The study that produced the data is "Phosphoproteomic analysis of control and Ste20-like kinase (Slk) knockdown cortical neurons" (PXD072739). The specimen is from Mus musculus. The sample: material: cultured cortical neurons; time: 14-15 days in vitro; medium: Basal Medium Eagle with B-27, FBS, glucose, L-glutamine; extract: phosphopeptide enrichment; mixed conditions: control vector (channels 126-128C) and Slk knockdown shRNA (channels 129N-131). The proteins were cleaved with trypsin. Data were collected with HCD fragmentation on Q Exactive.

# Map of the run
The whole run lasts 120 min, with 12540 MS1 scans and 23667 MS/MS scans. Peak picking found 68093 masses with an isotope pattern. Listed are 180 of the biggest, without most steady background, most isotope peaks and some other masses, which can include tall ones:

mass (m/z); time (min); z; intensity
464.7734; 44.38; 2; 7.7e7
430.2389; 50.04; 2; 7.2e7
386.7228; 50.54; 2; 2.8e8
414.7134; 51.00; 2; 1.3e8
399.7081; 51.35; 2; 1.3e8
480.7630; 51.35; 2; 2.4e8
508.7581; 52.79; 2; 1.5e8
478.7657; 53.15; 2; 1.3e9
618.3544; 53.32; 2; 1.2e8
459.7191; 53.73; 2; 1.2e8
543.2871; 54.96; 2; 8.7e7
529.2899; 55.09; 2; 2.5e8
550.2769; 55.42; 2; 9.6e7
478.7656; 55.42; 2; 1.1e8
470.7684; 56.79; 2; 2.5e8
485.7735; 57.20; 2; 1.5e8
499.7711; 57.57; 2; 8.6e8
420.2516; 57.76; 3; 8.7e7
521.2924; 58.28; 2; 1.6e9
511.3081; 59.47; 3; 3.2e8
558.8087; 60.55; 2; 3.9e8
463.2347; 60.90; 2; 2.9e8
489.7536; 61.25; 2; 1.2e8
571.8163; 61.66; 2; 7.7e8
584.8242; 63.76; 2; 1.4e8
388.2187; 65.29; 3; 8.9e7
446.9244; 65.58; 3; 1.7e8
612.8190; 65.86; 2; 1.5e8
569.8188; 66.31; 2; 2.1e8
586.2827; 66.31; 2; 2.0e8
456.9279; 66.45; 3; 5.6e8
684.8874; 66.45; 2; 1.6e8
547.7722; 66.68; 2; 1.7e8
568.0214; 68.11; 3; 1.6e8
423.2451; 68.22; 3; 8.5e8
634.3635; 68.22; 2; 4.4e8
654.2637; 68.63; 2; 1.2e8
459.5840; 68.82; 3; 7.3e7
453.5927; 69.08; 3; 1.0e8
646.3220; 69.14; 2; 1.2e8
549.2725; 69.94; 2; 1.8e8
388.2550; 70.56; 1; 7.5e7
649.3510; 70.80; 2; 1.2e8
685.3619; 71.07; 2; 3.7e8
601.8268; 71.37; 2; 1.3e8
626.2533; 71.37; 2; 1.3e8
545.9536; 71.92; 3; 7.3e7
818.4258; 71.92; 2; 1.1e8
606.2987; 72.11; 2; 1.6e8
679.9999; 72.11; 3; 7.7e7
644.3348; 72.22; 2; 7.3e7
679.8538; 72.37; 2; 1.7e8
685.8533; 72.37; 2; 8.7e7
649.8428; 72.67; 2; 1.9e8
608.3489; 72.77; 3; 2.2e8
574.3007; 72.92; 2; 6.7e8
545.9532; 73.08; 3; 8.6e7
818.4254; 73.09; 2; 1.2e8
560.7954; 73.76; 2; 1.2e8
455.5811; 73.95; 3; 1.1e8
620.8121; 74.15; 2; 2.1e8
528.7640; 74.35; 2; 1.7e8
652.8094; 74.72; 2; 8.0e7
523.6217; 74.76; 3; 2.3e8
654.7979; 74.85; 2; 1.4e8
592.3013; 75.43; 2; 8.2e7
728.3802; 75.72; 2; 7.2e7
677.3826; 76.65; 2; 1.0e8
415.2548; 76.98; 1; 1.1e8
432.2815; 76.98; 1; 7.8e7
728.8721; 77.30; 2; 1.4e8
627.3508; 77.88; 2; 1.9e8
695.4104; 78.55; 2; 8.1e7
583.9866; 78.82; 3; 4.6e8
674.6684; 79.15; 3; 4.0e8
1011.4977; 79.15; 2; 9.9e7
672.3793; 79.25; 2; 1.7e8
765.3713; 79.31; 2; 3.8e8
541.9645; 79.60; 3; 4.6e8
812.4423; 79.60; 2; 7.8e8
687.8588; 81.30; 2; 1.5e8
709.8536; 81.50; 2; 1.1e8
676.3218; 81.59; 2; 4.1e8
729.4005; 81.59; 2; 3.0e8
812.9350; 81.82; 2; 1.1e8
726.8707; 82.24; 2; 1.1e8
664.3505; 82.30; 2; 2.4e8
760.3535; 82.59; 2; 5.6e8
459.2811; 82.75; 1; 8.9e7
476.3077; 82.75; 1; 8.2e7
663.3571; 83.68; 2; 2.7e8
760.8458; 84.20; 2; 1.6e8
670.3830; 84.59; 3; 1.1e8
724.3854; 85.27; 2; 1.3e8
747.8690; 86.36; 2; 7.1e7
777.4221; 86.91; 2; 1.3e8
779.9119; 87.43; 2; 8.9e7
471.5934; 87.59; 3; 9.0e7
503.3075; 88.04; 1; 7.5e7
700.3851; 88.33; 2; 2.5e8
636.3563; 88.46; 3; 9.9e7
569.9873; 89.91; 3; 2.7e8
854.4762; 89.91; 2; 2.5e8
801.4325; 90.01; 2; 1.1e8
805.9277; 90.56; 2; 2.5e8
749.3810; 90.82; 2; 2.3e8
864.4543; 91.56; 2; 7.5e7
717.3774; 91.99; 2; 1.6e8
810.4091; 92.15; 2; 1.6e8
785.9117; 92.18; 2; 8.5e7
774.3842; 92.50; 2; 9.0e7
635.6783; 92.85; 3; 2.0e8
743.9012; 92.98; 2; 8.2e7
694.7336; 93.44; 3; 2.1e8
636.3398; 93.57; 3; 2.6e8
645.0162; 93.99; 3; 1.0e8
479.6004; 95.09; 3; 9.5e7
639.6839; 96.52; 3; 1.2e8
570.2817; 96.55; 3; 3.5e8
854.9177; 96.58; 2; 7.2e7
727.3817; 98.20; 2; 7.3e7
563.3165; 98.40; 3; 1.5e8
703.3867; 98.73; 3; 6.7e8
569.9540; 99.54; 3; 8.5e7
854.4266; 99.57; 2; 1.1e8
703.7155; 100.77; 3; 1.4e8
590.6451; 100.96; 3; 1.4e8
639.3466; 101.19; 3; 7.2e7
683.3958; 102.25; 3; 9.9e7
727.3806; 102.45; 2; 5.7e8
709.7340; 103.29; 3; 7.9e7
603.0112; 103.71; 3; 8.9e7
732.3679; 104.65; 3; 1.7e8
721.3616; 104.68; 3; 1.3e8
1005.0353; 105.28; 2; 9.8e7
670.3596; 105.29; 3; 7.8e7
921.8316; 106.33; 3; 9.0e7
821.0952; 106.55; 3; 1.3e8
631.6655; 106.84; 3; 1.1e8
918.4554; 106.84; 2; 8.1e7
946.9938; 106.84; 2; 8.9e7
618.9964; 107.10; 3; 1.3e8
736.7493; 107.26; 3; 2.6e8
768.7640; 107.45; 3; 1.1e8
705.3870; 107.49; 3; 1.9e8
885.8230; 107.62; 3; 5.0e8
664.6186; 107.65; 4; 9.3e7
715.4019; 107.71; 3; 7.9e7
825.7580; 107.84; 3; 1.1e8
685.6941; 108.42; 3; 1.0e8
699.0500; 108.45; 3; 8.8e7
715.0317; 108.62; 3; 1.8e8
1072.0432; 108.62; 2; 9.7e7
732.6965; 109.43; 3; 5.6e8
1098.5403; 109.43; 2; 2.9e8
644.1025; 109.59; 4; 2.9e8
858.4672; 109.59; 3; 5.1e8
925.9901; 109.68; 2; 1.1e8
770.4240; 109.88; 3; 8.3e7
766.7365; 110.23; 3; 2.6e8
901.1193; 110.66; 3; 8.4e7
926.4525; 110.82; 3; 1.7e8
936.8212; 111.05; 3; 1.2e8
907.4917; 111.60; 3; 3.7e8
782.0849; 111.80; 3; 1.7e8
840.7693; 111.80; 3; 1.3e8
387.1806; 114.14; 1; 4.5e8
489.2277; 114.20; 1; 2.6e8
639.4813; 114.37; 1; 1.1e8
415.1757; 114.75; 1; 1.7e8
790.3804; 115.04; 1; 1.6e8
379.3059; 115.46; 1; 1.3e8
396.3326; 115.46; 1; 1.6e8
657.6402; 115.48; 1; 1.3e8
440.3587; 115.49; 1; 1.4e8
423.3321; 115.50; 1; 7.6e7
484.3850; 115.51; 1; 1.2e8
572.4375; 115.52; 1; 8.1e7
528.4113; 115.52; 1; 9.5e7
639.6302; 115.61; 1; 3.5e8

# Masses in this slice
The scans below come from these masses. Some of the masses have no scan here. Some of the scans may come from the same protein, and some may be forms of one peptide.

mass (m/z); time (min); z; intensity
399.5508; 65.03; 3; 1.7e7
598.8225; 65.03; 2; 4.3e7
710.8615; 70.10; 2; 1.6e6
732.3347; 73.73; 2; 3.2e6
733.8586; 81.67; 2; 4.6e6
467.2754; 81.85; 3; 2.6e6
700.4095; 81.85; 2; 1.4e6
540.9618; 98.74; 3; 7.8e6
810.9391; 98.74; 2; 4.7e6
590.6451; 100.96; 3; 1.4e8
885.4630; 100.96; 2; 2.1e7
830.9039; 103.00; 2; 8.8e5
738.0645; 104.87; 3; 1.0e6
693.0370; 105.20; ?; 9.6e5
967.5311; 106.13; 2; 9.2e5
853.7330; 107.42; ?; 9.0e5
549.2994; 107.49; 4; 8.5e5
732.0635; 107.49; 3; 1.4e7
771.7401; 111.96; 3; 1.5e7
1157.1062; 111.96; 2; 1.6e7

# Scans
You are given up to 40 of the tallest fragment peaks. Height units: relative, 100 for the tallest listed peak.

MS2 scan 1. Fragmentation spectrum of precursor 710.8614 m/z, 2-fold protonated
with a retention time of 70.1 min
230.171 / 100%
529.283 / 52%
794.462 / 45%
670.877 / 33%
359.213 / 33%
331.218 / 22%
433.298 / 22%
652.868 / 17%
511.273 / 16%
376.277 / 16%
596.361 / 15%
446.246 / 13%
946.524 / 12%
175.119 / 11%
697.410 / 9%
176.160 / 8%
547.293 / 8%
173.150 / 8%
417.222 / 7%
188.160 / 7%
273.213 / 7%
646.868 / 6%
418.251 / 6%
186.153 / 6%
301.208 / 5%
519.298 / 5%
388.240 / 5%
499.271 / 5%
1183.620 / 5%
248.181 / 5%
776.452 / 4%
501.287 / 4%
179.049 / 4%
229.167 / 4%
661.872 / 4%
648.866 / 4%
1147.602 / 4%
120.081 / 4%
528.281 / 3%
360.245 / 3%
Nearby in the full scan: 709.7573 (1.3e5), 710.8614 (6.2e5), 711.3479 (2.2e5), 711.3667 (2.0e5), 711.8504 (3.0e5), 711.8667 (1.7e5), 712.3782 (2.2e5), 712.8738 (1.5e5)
Proposed peptide: [TMT6plex]-EST[Phospho]PTYGK[TMT6plex], confident
Ion assignments: 376.277 -> y1, 433.298 -> y2, 596.361 -> y3, 697.410 -> y4, 794.462 -> y5, 359.213 -> b1, 446.246 -> b2, 776.452 -> y5-H2O, 529.283 -> b3-H3PO4, 331.218 -> a1, 418.251 -> a2, 661.872 -> parent-H3PO4 2+, 230.171 -> whole tag

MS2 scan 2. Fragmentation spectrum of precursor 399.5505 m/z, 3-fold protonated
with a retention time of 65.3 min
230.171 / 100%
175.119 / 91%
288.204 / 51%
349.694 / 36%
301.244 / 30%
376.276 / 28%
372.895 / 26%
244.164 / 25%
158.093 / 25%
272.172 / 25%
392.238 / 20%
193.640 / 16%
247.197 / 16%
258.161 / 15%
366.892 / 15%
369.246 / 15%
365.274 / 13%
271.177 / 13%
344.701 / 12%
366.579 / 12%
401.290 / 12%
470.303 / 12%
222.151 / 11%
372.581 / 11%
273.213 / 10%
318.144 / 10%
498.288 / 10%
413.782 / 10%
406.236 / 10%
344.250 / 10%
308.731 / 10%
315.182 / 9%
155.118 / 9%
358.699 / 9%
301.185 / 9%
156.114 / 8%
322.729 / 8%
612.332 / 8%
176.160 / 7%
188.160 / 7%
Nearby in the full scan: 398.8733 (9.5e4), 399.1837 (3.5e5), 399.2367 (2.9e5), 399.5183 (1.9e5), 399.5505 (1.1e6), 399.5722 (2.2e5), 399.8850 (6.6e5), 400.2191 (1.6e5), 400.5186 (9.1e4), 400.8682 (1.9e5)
Proposed peptide: [TMT6plex]-RENS[Phospho]LLR, confident
Ion assignments: 175.119 -> y1, 288.204 -> y2, 401.290 -> y3, 193.640 -> b1 2+, 258.161 -> b2 2+, 315.182 -> b3 2+, 158.093 -> y1-NH3, 271.177 -> y2-NH3, 498.288 -> b2-NH3, 612.332 -> b3-NH3, 349.694 -> b4-H3PO4 2+, 406.236 -> b5-H3PO4 2+, 366.892 -> parent-H3PO4 3+, 230.171 -> whole tag

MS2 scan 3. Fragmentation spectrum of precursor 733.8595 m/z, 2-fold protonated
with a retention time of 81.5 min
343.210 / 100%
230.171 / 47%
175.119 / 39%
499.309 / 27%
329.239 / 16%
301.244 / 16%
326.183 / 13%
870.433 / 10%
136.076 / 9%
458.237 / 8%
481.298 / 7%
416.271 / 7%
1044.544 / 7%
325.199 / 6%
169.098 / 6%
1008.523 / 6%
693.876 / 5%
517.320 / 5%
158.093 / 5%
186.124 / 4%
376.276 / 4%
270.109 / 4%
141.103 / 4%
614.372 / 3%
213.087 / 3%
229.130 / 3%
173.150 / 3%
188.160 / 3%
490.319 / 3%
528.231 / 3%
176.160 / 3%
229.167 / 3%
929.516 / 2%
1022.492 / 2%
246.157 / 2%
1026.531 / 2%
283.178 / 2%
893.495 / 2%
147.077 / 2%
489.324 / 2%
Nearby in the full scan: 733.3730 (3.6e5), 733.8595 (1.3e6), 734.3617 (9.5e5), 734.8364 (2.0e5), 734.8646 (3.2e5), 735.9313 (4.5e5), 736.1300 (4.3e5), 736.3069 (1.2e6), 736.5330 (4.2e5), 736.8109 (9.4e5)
Proposed peptide: [TMT6plex]-VST[Phospho]PSLDDPAR, tentative; alternatively [TMT6plex]-VSTPS[Phospho]LDDPAR, tentative
The site of the modification is ambiguous.
Ion assignments (top candidate): 175.119 -> y1, 246.157 -> y2, 343.210 -> y3, 458.237 -> y4, 870.433 -> y8, 329.239 -> b1, 416.271 -> b2, 158.093 -> y1-NH3, 229.130 -> y2-NH3, 325.199 -> y3-H2O, 326.183 -> y3-NH3, 499.309 -> b3-H3PO4, 1026.531 -> b8-H3PO4, 301.244 -> a1, 141.103 -> internal PA-CO, 169.098 -> internal PA, 213.087 -> internal DP, 528.231 -> internal PSLDD, 230.171 -> whole tag

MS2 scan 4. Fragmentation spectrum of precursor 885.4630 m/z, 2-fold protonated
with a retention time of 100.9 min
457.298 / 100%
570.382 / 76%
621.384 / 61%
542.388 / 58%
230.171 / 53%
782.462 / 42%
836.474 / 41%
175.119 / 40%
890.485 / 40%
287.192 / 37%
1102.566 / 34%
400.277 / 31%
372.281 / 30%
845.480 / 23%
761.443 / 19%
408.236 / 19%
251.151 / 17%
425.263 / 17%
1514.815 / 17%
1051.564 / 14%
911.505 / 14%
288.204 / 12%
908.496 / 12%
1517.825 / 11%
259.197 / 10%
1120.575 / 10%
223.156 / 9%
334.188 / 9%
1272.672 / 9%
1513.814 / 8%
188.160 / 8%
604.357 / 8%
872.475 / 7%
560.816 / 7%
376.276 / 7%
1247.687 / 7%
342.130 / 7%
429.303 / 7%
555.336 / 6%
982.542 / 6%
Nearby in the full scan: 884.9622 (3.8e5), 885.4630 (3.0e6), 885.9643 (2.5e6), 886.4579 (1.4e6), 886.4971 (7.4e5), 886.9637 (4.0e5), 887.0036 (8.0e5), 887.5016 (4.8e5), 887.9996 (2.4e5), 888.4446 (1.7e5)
Proposed peptide: [TMT6plex]-GLGLPDEAS[Phospho]PVHLR, confident
Ion assignments: 175.119 -> y1, 288.204 -> y2, 425.263 -> y3, 621.384 -> y5, 287.192 -> b1, 400.277 -> b2, 457.298 -> b3, 570.382 -> b4, 782.462 -> b6, 911.505 -> b7, 982.542 -> b8, 408.236 -> y3-NH3, 604.357 -> y5-NH3, 761.443 -> y7-H3PO4, 890.485 -> y8-H3PO4, 1102.566 -> y10-H3PO4, 1272.672 -> y12-H3PO4, 1051.564 -> b9-H3PO4, 1247.687 -> b11-H3PO4, 259.197 -> a1, 372.281 -> a2, 429.303 -> a3, 542.388 -> a4, 836.474 -> parent-H3PO4 2+, 223.156 -> internal HL-CO, 251.151 -> internal HL, 334.188 -> internal PVH, 342.130 -> internal PDE, 230.171 -> whole tag

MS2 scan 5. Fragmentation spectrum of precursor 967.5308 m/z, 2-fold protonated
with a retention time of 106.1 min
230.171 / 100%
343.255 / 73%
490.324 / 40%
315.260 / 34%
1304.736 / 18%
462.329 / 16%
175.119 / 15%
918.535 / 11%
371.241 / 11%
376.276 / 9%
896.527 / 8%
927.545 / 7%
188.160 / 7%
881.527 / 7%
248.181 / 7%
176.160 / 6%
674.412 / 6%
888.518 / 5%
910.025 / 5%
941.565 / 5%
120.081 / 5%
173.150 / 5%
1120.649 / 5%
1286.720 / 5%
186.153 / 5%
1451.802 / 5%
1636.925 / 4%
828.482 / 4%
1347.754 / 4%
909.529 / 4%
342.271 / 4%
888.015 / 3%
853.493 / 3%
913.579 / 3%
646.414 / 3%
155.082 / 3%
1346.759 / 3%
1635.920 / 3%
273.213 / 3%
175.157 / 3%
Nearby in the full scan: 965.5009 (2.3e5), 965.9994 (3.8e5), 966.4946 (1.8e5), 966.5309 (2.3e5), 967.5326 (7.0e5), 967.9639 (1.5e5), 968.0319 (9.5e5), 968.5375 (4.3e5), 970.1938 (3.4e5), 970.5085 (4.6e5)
Proposed peptide: [TMT6plex]-LFPSPGLPTRTS[Phospho]PVR, leaning; alternatively [TMT6plex]-LFPSPGLPT[Phospho]RTSPVR, doubtful; alternatively [TMT6plex]-LFPSPGLPTRT[Phospho]SPVR, doubtful
The site of the modification is ambiguous.
Ion assignments (top candidate): 175.119 -> y1, 371.241 -> y3, 343.255 -> b1, 490.324 -> b2, 674.412 -> b4, 828.482 -> b6, 941.565 -> b7, 1346.759 -> y13-H3PO4, 315.260 -> a1, 462.329 -> a2, 646.414 -> a4, 913.579 -> a7, 918.535 -> parent-H3PO4 2+, 155.082 -> internal PG, 120.081 -> Imm-F, 230.171 -> whole tag, 1347.754 -> y13-H3PO4 13C

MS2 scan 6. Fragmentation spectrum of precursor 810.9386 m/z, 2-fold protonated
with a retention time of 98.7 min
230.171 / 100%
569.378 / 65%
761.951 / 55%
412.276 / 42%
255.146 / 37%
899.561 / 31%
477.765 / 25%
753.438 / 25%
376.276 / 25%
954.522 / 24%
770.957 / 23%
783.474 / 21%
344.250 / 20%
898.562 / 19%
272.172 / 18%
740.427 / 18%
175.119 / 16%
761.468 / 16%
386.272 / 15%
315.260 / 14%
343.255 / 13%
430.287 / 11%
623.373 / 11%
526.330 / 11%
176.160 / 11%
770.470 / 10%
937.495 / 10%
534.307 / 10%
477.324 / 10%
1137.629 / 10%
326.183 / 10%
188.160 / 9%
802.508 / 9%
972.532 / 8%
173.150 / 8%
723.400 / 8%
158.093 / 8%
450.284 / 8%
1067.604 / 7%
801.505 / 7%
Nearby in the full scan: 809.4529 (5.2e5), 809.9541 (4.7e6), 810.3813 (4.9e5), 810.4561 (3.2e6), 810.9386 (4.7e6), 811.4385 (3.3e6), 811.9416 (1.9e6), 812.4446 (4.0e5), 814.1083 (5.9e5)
Proposed peptide: [TMT6plex]-RAS[Phospho]VDVDLLAPR, confident
Ion assignments: 175.119 -> y1, 272.172 -> y2, 569.378 -> y5, 783.474 -> y7, 386.272 -> b1, 158.093 -> y1-NH3, 255.146 -> y2-NH3, 326.183 -> y3-NH3, 1137.629 -> y11-H3PO4, 526.330 -> b3-H3PO4, 740.427 -> b5-H3PO4, 954.522 -> b7-H3PO4, 477.765 -> b7-H3PO4 2+, 1067.604 -> b8-H3PO4, 534.307 -> b8-H3PO4 2+, 761.951 -> parent-H3PO4 2+, 230.171 -> whole tag

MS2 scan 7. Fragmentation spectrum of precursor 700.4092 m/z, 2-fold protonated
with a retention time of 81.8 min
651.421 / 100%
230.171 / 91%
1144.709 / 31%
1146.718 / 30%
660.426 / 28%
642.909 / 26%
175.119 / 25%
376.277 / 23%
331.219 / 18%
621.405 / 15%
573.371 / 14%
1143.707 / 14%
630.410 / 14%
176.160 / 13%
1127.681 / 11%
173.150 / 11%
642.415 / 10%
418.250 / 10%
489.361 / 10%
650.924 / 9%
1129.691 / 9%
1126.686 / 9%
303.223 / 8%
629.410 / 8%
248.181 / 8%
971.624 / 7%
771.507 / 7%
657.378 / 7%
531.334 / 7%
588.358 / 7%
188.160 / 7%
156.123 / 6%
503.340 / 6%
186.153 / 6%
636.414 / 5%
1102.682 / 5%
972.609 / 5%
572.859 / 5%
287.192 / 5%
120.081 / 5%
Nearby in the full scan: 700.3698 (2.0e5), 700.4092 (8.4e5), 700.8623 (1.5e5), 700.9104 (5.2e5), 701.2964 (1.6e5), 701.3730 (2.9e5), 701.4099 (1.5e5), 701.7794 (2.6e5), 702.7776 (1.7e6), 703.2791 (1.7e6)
Proposed peptide: [TMT6plex]-TSLGS[Phospho]LK[TMT6plex]R, fairly confident
Ion assignments: 175.119 -> y1, 331.219 -> b1, 418.250 -> b2, 531.334 -> b3, 588.358 -> b4, 771.507 -> y5-H3PO4, 971.624 -> y7-H3PO4, 657.378 -> b5-H3PO4, 303.223 -> a1, 503.340 -> a3, 651.421 -> parent-H3PO4 2+, 230.171 -> whole tag

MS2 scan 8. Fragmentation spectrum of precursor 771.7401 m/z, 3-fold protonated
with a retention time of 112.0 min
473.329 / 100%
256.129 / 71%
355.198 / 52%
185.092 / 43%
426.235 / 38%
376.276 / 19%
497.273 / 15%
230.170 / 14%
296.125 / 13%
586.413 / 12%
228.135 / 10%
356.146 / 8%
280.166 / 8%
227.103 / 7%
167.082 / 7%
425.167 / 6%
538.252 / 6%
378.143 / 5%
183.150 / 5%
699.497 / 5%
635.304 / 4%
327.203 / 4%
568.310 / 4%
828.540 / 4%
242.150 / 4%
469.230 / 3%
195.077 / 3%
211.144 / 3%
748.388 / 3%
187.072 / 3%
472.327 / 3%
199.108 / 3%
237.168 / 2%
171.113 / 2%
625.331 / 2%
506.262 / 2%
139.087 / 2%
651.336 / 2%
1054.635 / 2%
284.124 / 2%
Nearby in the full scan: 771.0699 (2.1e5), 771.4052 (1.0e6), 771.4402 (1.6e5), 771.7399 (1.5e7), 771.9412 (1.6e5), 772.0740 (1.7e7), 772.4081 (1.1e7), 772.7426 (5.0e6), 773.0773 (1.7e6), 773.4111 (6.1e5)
Proposed peptide: [Acetyl]-AAAVAAAGAGEPLS[Phospho]PEELLPK[TMT6plex], confident
Ion assignments: 376.276 -> y1, 473.329 -> y2, 237.168 -> y2 2+, 586.413 -> y3, 699.497 -> y4, 828.540 -> y5, 1054.635 -> y7, 185.092 -> b2, 256.129 -> b3, 355.198 -> b4, 426.235 -> b5, 497.273 -> b6, 568.310 -> b7, 625.331 -> b8, 167.082 -> b2-H2O, 228.135 -> a3, 327.203 -> a4, 171.113 -> internal AV, 183.150 -> internal PL-CO, 187.072 -> internal GE, 199.108 -> internal EP-CO, 211.144 -> internal PL, 227.103 -> internal EP, 242.150 -> internal AAV, 284.124 -> internal GEP, 356.146 -> internal PEE, 378.143 -> internal PLS[Phospho], 469.230 -> internal PEEL, 230.170 -> whole tag

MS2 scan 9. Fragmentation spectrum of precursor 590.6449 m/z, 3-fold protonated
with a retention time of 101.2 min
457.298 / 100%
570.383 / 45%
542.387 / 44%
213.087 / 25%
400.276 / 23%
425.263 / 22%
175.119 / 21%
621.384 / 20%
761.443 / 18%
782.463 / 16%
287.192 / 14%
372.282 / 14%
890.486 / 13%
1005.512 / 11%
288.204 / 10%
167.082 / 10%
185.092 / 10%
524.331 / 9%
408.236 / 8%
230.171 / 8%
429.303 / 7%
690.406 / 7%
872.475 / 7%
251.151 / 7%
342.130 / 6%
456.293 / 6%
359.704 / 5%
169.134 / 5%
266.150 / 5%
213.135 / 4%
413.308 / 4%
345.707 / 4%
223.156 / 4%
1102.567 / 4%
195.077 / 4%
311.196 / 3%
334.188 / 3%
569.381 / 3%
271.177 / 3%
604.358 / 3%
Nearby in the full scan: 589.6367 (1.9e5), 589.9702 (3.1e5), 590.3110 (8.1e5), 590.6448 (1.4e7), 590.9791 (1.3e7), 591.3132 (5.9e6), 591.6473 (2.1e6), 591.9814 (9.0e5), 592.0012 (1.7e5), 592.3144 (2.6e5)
Same neutral mass as scan 4, in a different charge state and at about the same time. Recurring here: that scan's b2, b3, b4, b6, y1, y2, y3 and y5.
Proposed peptide: [TMT6plex]-GLGLPDEAS[Phospho]PVHLR, confident
Ion assignments: 175.119 -> y1, 288.204 -> y2, 425.263 -> y3, 213.135 -> y3 2+, 524.331 -> y4, 621.384 -> y5, 311.196 -> y5 2+, 287.192 -> b1, 400.276 -> b2, 457.298 -> b3, 570.383 -> b4, 782.463 -> b6, 271.177 -> y2-NH3, 408.236 -> y3-NH3, 604.358 -> y5-NH3, 690.406 -> y6-H3PO4, 345.707 -> y6-H3PO4 2+, 761.443 -> y7-H3PO4, 890.486 -> y8-H3PO4, 1005.512 -> y9-H3PO4, 1102.567 -> y10-H3PO4, 372.282 -> a2, 429.303 -> a3, 542.387 -> a4, 185.092 -> internal PD-CO, 213.087 -> internal PD, 223.156 -> internal HL-CO, 251.151 -> internal HL, 334.188 -> internal PVH, 342.130 -> internal PDE, 230.171 -> whole tag

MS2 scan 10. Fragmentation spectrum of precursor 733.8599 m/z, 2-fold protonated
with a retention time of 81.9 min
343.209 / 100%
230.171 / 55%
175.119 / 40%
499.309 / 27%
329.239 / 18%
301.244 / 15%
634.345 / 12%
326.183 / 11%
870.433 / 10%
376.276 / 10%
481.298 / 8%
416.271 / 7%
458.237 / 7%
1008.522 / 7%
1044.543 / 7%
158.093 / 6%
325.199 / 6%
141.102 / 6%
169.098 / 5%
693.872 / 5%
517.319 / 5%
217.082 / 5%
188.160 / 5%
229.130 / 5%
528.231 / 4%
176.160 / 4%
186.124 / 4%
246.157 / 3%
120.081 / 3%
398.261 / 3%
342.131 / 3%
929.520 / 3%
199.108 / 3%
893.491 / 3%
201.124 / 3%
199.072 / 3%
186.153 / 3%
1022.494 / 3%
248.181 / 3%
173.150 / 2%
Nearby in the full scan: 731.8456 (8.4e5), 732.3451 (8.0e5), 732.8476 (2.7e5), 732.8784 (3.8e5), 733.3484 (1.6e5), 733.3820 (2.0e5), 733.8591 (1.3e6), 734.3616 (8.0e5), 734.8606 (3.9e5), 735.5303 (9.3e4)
Proposed peptide: [TMT6plex]-VST[Phospho]PSLDDPAR, fairly confident; alternatively [TMT6plex]-VSTPS[Phospho]LDDPAR, doubtful
The site of the modification is ambiguous.
Ion assignments (top candidate): 175.119 -> y1, 246.157 -> y2, 343.209 -> y3, 458.237 -> y4, 870.433 -> y8, 329.239 -> b1, 416.271 -> b2, 158.093 -> y1-NH3, 229.130 -> y2-NH3, 325.199 -> y3-H2O, 326.183 -> y3-NH3, 398.261 -> b2-H2O, 499.309 -> b3-H3PO4, 301.244 -> a1, 141.102 -> internal PA-CO, 169.098 -> internal PA, 201.124 -> internal SL, 528.231 -> internal PSLDD, 230.171 -> whole tag

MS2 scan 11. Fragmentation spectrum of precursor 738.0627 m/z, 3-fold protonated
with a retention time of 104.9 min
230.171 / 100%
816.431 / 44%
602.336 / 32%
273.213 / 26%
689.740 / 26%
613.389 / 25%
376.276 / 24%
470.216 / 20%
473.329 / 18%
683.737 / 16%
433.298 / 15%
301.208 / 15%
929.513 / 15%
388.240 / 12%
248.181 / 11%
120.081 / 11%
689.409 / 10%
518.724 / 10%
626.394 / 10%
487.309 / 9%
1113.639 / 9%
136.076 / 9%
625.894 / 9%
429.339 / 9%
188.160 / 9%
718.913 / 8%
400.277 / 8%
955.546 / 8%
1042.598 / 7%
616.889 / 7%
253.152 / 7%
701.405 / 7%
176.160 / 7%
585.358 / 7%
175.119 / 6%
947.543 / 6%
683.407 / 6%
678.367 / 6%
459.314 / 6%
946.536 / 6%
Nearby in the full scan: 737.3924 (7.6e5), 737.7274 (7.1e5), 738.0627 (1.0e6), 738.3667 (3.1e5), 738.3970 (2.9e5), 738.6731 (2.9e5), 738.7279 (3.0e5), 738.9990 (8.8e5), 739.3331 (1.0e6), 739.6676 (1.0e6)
Proposed peptide: [TMT6plex]-ASVDVDLLAPRS[Phospho]PM[Oxidation]GK[TMT6plex] via the M+2 peak, confident
Ion assignments: 376.276 -> y1, 433.298 -> y2, 301.208 -> b1, 388.240 -> b2, 487.309 -> b3, 602.336 -> b4, 701.405 -> b5, 816.431 -> b6, 929.513 -> b7, 1042.598 -> b8, 1113.639 -> b9, 613.389 -> y4-CH4SO, 273.213 -> a1, 459.314 -> a3, 230.171 -> whole tag

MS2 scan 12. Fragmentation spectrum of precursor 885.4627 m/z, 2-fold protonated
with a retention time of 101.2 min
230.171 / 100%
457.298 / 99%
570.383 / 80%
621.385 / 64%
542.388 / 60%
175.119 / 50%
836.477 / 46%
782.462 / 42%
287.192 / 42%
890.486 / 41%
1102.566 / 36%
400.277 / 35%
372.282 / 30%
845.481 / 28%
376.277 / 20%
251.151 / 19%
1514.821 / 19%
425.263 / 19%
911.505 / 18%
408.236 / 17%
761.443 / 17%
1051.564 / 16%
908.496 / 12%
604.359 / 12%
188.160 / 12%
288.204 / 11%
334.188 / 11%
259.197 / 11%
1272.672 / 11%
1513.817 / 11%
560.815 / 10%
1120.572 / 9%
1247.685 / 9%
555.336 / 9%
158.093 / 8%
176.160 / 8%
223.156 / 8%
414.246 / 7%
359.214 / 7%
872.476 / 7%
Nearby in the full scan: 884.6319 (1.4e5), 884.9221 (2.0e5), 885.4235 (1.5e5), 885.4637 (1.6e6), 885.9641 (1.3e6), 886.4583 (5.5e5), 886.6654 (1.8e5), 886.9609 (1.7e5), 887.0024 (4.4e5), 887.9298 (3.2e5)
Same precursor as scan 4 and at about the same time. Shared peaks include scan 4's b3, b4, b6, b7, y1, y2, y3 and y5.
Proposed peptide: [TMT6plex]-GLGLPDEAS[Phospho]PVHLR, confident
Ion assignments: 175.119 -> y1, 288.204 -> y2, 425.263 -> y3, 621.385 -> y5, 287.192 -> b1, 400.277 -> b2, 457.298 -> b3, 570.383 -> b4, 782.462 -> b6, 911.505 -> b7, 158.093 -> y1-NH3, 408.236 -> y3-NH3, 604.359 -> y5-NH3, 761.443 -> y7-H3PO4, 890.486 -> y8-H3PO4, 1102.566 -> y10-H3PO4, 1272.672 -> y12-H3PO4, 1051.564 -> b9-H3PO4, 1247.685 -> b11-H3PO4, 259.197 -> a1, 372.282 -> a2, 542.388 -> a4, 836.477 -> parent-H3PO4 2+, 223.156 -> internal HL-CO, 251.151 -> internal HL, 334.188 -> internal PVH, 230.171 -> whole tag

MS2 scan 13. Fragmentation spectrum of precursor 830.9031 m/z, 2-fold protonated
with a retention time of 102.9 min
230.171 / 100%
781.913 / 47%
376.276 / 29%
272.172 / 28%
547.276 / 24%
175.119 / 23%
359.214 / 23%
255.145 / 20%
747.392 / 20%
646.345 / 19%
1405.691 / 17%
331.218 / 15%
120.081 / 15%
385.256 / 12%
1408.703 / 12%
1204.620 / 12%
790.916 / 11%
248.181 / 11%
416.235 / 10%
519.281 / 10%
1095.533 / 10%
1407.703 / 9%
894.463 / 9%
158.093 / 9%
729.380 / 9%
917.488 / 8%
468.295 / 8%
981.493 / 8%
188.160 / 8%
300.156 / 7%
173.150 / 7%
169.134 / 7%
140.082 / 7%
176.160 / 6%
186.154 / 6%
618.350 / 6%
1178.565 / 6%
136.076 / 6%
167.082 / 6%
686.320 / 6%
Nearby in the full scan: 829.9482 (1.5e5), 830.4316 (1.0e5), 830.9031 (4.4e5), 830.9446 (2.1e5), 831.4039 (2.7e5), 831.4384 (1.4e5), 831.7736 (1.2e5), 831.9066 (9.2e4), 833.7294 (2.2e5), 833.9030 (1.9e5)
Proposed peptide: [TMT6plex]-EGMVTFSNT[Phospho]LPR, confident
Ion assignments: 175.119 -> y1, 272.172 -> y2, 385.256 -> y3, 359.214 -> b1, 416.235 -> b2, 547.276 -> b3, 646.345 -> b4, 747.392 -> b5, 894.463 -> b6, 981.493 -> b7, 1095.533 -> b8, 158.093 -> y1-NH3, 255.145 -> y2-NH3, 468.295 -> y4-H3PO4, 917.488 -> y8-H3PO4, 1204.620 -> y11-H3PO4, 729.380 -> b5-H2O, 1178.565 -> b9-H3PO4, 331.218 -> a1, 519.281 -> a3, 618.350 -> a4, 781.913 -> parent-H3PO4 2+, 120.081 -> Imm-F, 230.171 -> whole tag

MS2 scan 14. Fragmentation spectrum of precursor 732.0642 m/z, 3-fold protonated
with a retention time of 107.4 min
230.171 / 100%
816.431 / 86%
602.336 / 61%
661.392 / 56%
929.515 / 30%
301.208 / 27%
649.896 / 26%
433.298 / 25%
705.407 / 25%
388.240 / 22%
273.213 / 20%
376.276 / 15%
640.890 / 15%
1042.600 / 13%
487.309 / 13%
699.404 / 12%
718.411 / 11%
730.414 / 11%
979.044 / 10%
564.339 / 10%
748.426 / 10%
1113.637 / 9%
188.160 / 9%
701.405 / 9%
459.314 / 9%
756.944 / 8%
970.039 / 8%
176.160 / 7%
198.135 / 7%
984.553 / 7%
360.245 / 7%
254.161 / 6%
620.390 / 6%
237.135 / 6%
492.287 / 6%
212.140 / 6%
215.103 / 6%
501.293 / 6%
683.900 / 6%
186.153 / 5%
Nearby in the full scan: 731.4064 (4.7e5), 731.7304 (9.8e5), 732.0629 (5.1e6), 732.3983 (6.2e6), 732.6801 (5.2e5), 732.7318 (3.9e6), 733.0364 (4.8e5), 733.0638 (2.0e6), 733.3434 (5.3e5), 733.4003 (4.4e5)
Proposed peptide: [TMT6plex]-ASVDVDLLAPRS[Phospho]PMGK[TMT6plex], confident
Ion assignments: 376.276 -> y1, 433.298 -> y2, 564.339 -> y3, 661.392 -> y4, 301.208 -> b1, 388.240 -> b2, 487.309 -> b3, 602.336 -> b4, 701.405 -> b5, 816.431 -> b6, 929.515 -> b7, 1042.600 -> b8, 1113.637 -> b9, 683.900 -> b11 2+, 730.414 -> y5-H3PO4, 492.287 -> y7-H3PO4 2+, 640.890 -> y10-H3PO4 2+, 718.411 -> b12-H3PO4 2+, 273.213 -> a1, 360.245 -> a2, 459.314 -> a3, 699.404 -> parent-H3PO4 3+, 215.103 -> internal VD, 254.161 -> internal PR, 230.171 -> whole tag

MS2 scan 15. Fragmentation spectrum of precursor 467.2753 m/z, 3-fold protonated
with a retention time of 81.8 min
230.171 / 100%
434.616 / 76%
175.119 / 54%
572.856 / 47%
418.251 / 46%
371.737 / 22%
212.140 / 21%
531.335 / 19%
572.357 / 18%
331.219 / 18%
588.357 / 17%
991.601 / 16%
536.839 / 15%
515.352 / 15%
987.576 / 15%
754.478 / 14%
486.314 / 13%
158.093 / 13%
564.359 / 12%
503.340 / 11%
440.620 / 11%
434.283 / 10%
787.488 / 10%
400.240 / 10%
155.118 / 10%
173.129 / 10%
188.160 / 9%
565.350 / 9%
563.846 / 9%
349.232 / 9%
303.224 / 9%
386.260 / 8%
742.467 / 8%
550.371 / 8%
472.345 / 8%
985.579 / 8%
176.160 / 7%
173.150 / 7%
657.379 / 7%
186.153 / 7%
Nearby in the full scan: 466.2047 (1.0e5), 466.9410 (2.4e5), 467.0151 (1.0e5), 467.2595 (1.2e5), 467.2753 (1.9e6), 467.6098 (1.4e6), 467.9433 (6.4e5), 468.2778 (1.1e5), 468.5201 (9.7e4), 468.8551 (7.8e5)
Same neutral mass as scan 7, at another charge and at about the same time. Shared peaks include scan 7's b1, b2, b3, b4 and y1.
Proposed peptide: [TMT6plex]-TSLGS[Phospho]LK[TMT6plex]R, fairly confident
Ion assignments: 175.119 -> y1, 331.219 -> b1, 418.251 -> b2, 531.335 -> b3, 588.357 -> b4, 158.093 -> y1-NH3, 515.352 -> y2-NH3, 386.260 -> y5-H3PO4 2+, 486.314 -> y7-H3PO4 2+, 400.240 -> b2-H2O, 657.379 -> b5-H3PO4, 564.359 -> b7-H3PO4 2+, 303.224 -> a1, 503.340 -> a3, 434.616 -> parent-H3PO4 3+, 230.171 -> whole tag

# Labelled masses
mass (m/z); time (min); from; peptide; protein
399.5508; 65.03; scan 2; [TMT6plex]-RENS[Phospho]LLR; Cnksr2
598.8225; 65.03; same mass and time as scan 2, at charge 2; [TMT6plex]-RENS[Phospho]LLR; Cnksr2
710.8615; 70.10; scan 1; [TMT6plex]-EST[Phospho]PTYGK[TMT6plex]; Cnksr2
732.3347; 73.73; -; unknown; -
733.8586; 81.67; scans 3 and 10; [TMT6plex]-VST[Phospho]PSLDDPAR (site uncertain); Plppr3
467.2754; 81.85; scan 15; [TMT6plex]-TSLGS[Phospho]LK[TMT6plex]R; Plppr3
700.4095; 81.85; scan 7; [TMT6plex]-TSLGS[Phospho]LK[TMT6plex]R; Plppr3
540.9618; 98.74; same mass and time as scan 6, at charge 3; [TMT6plex]-RAS[Phospho]VDVDLLAPR; Plppr3
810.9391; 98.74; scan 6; [TMT6plex]-RAS[Phospho]VDVDLLAPR; Plppr3
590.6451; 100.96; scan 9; [TMT6plex]-GLGLPDEAS[Phospho]PVHLR; Plppr3
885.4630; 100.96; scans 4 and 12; [TMT6plex]-GLGLPDEAS[Phospho]PVHLR; Plppr3
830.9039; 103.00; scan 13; [TMT6plex]-EGMVTFSNT[Phospho]LPR; Plppr3
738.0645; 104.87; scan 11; [TMT6plex]-ASVDVDLLAPRS[Phospho]PM[Oxidation]GK[TMT6plex] via the M+2 peak; Plppr3
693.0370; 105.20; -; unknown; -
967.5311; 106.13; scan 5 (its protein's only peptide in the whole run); [TMT6plex]-LFPSPGLPTRTS[Phospho]PVR (site uncertain); Pnpla6 (rests on one peptide)
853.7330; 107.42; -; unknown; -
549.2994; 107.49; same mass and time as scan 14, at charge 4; [TMT6plex]-ASVDVDLLAPRS[Phospho]PMGK[TMT6plex]; Plppr3
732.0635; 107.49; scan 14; [TMT6plex]-ASVDVDLLAPRS[Phospho]PMGK[TMT6plex]; Plppr3
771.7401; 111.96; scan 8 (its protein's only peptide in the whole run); [Acetyl]-AAAVAAAGAGEPLS[Phospho]PEELLPK[TMT6plex]; Tomm22 (rests on one peptide)
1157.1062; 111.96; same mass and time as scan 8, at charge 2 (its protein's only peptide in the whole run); [Acetyl]-AAAVAAAGAGEPLS[Phospho]PEELLPK[TMT6plex]; Tomm22 (rests on one peptide)

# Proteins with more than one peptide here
- Scans 1 and 2: 2 peptides of Connector enhancer of kinase suppressor of ras 2 (Cnksr2, Q80YA9). These scans cover residues 429-436 and 464-470 of its 1032 residues.
- Scans 3, 4, 6, 7, 9, 10, 11, 12, 13, 14 and 15: 6 peptides of Phospholipid phosphatase-related protein type 3 (Plppr3, Q7TPB0). These scans cover residues 342-388 and 418-431 of its 716 residues.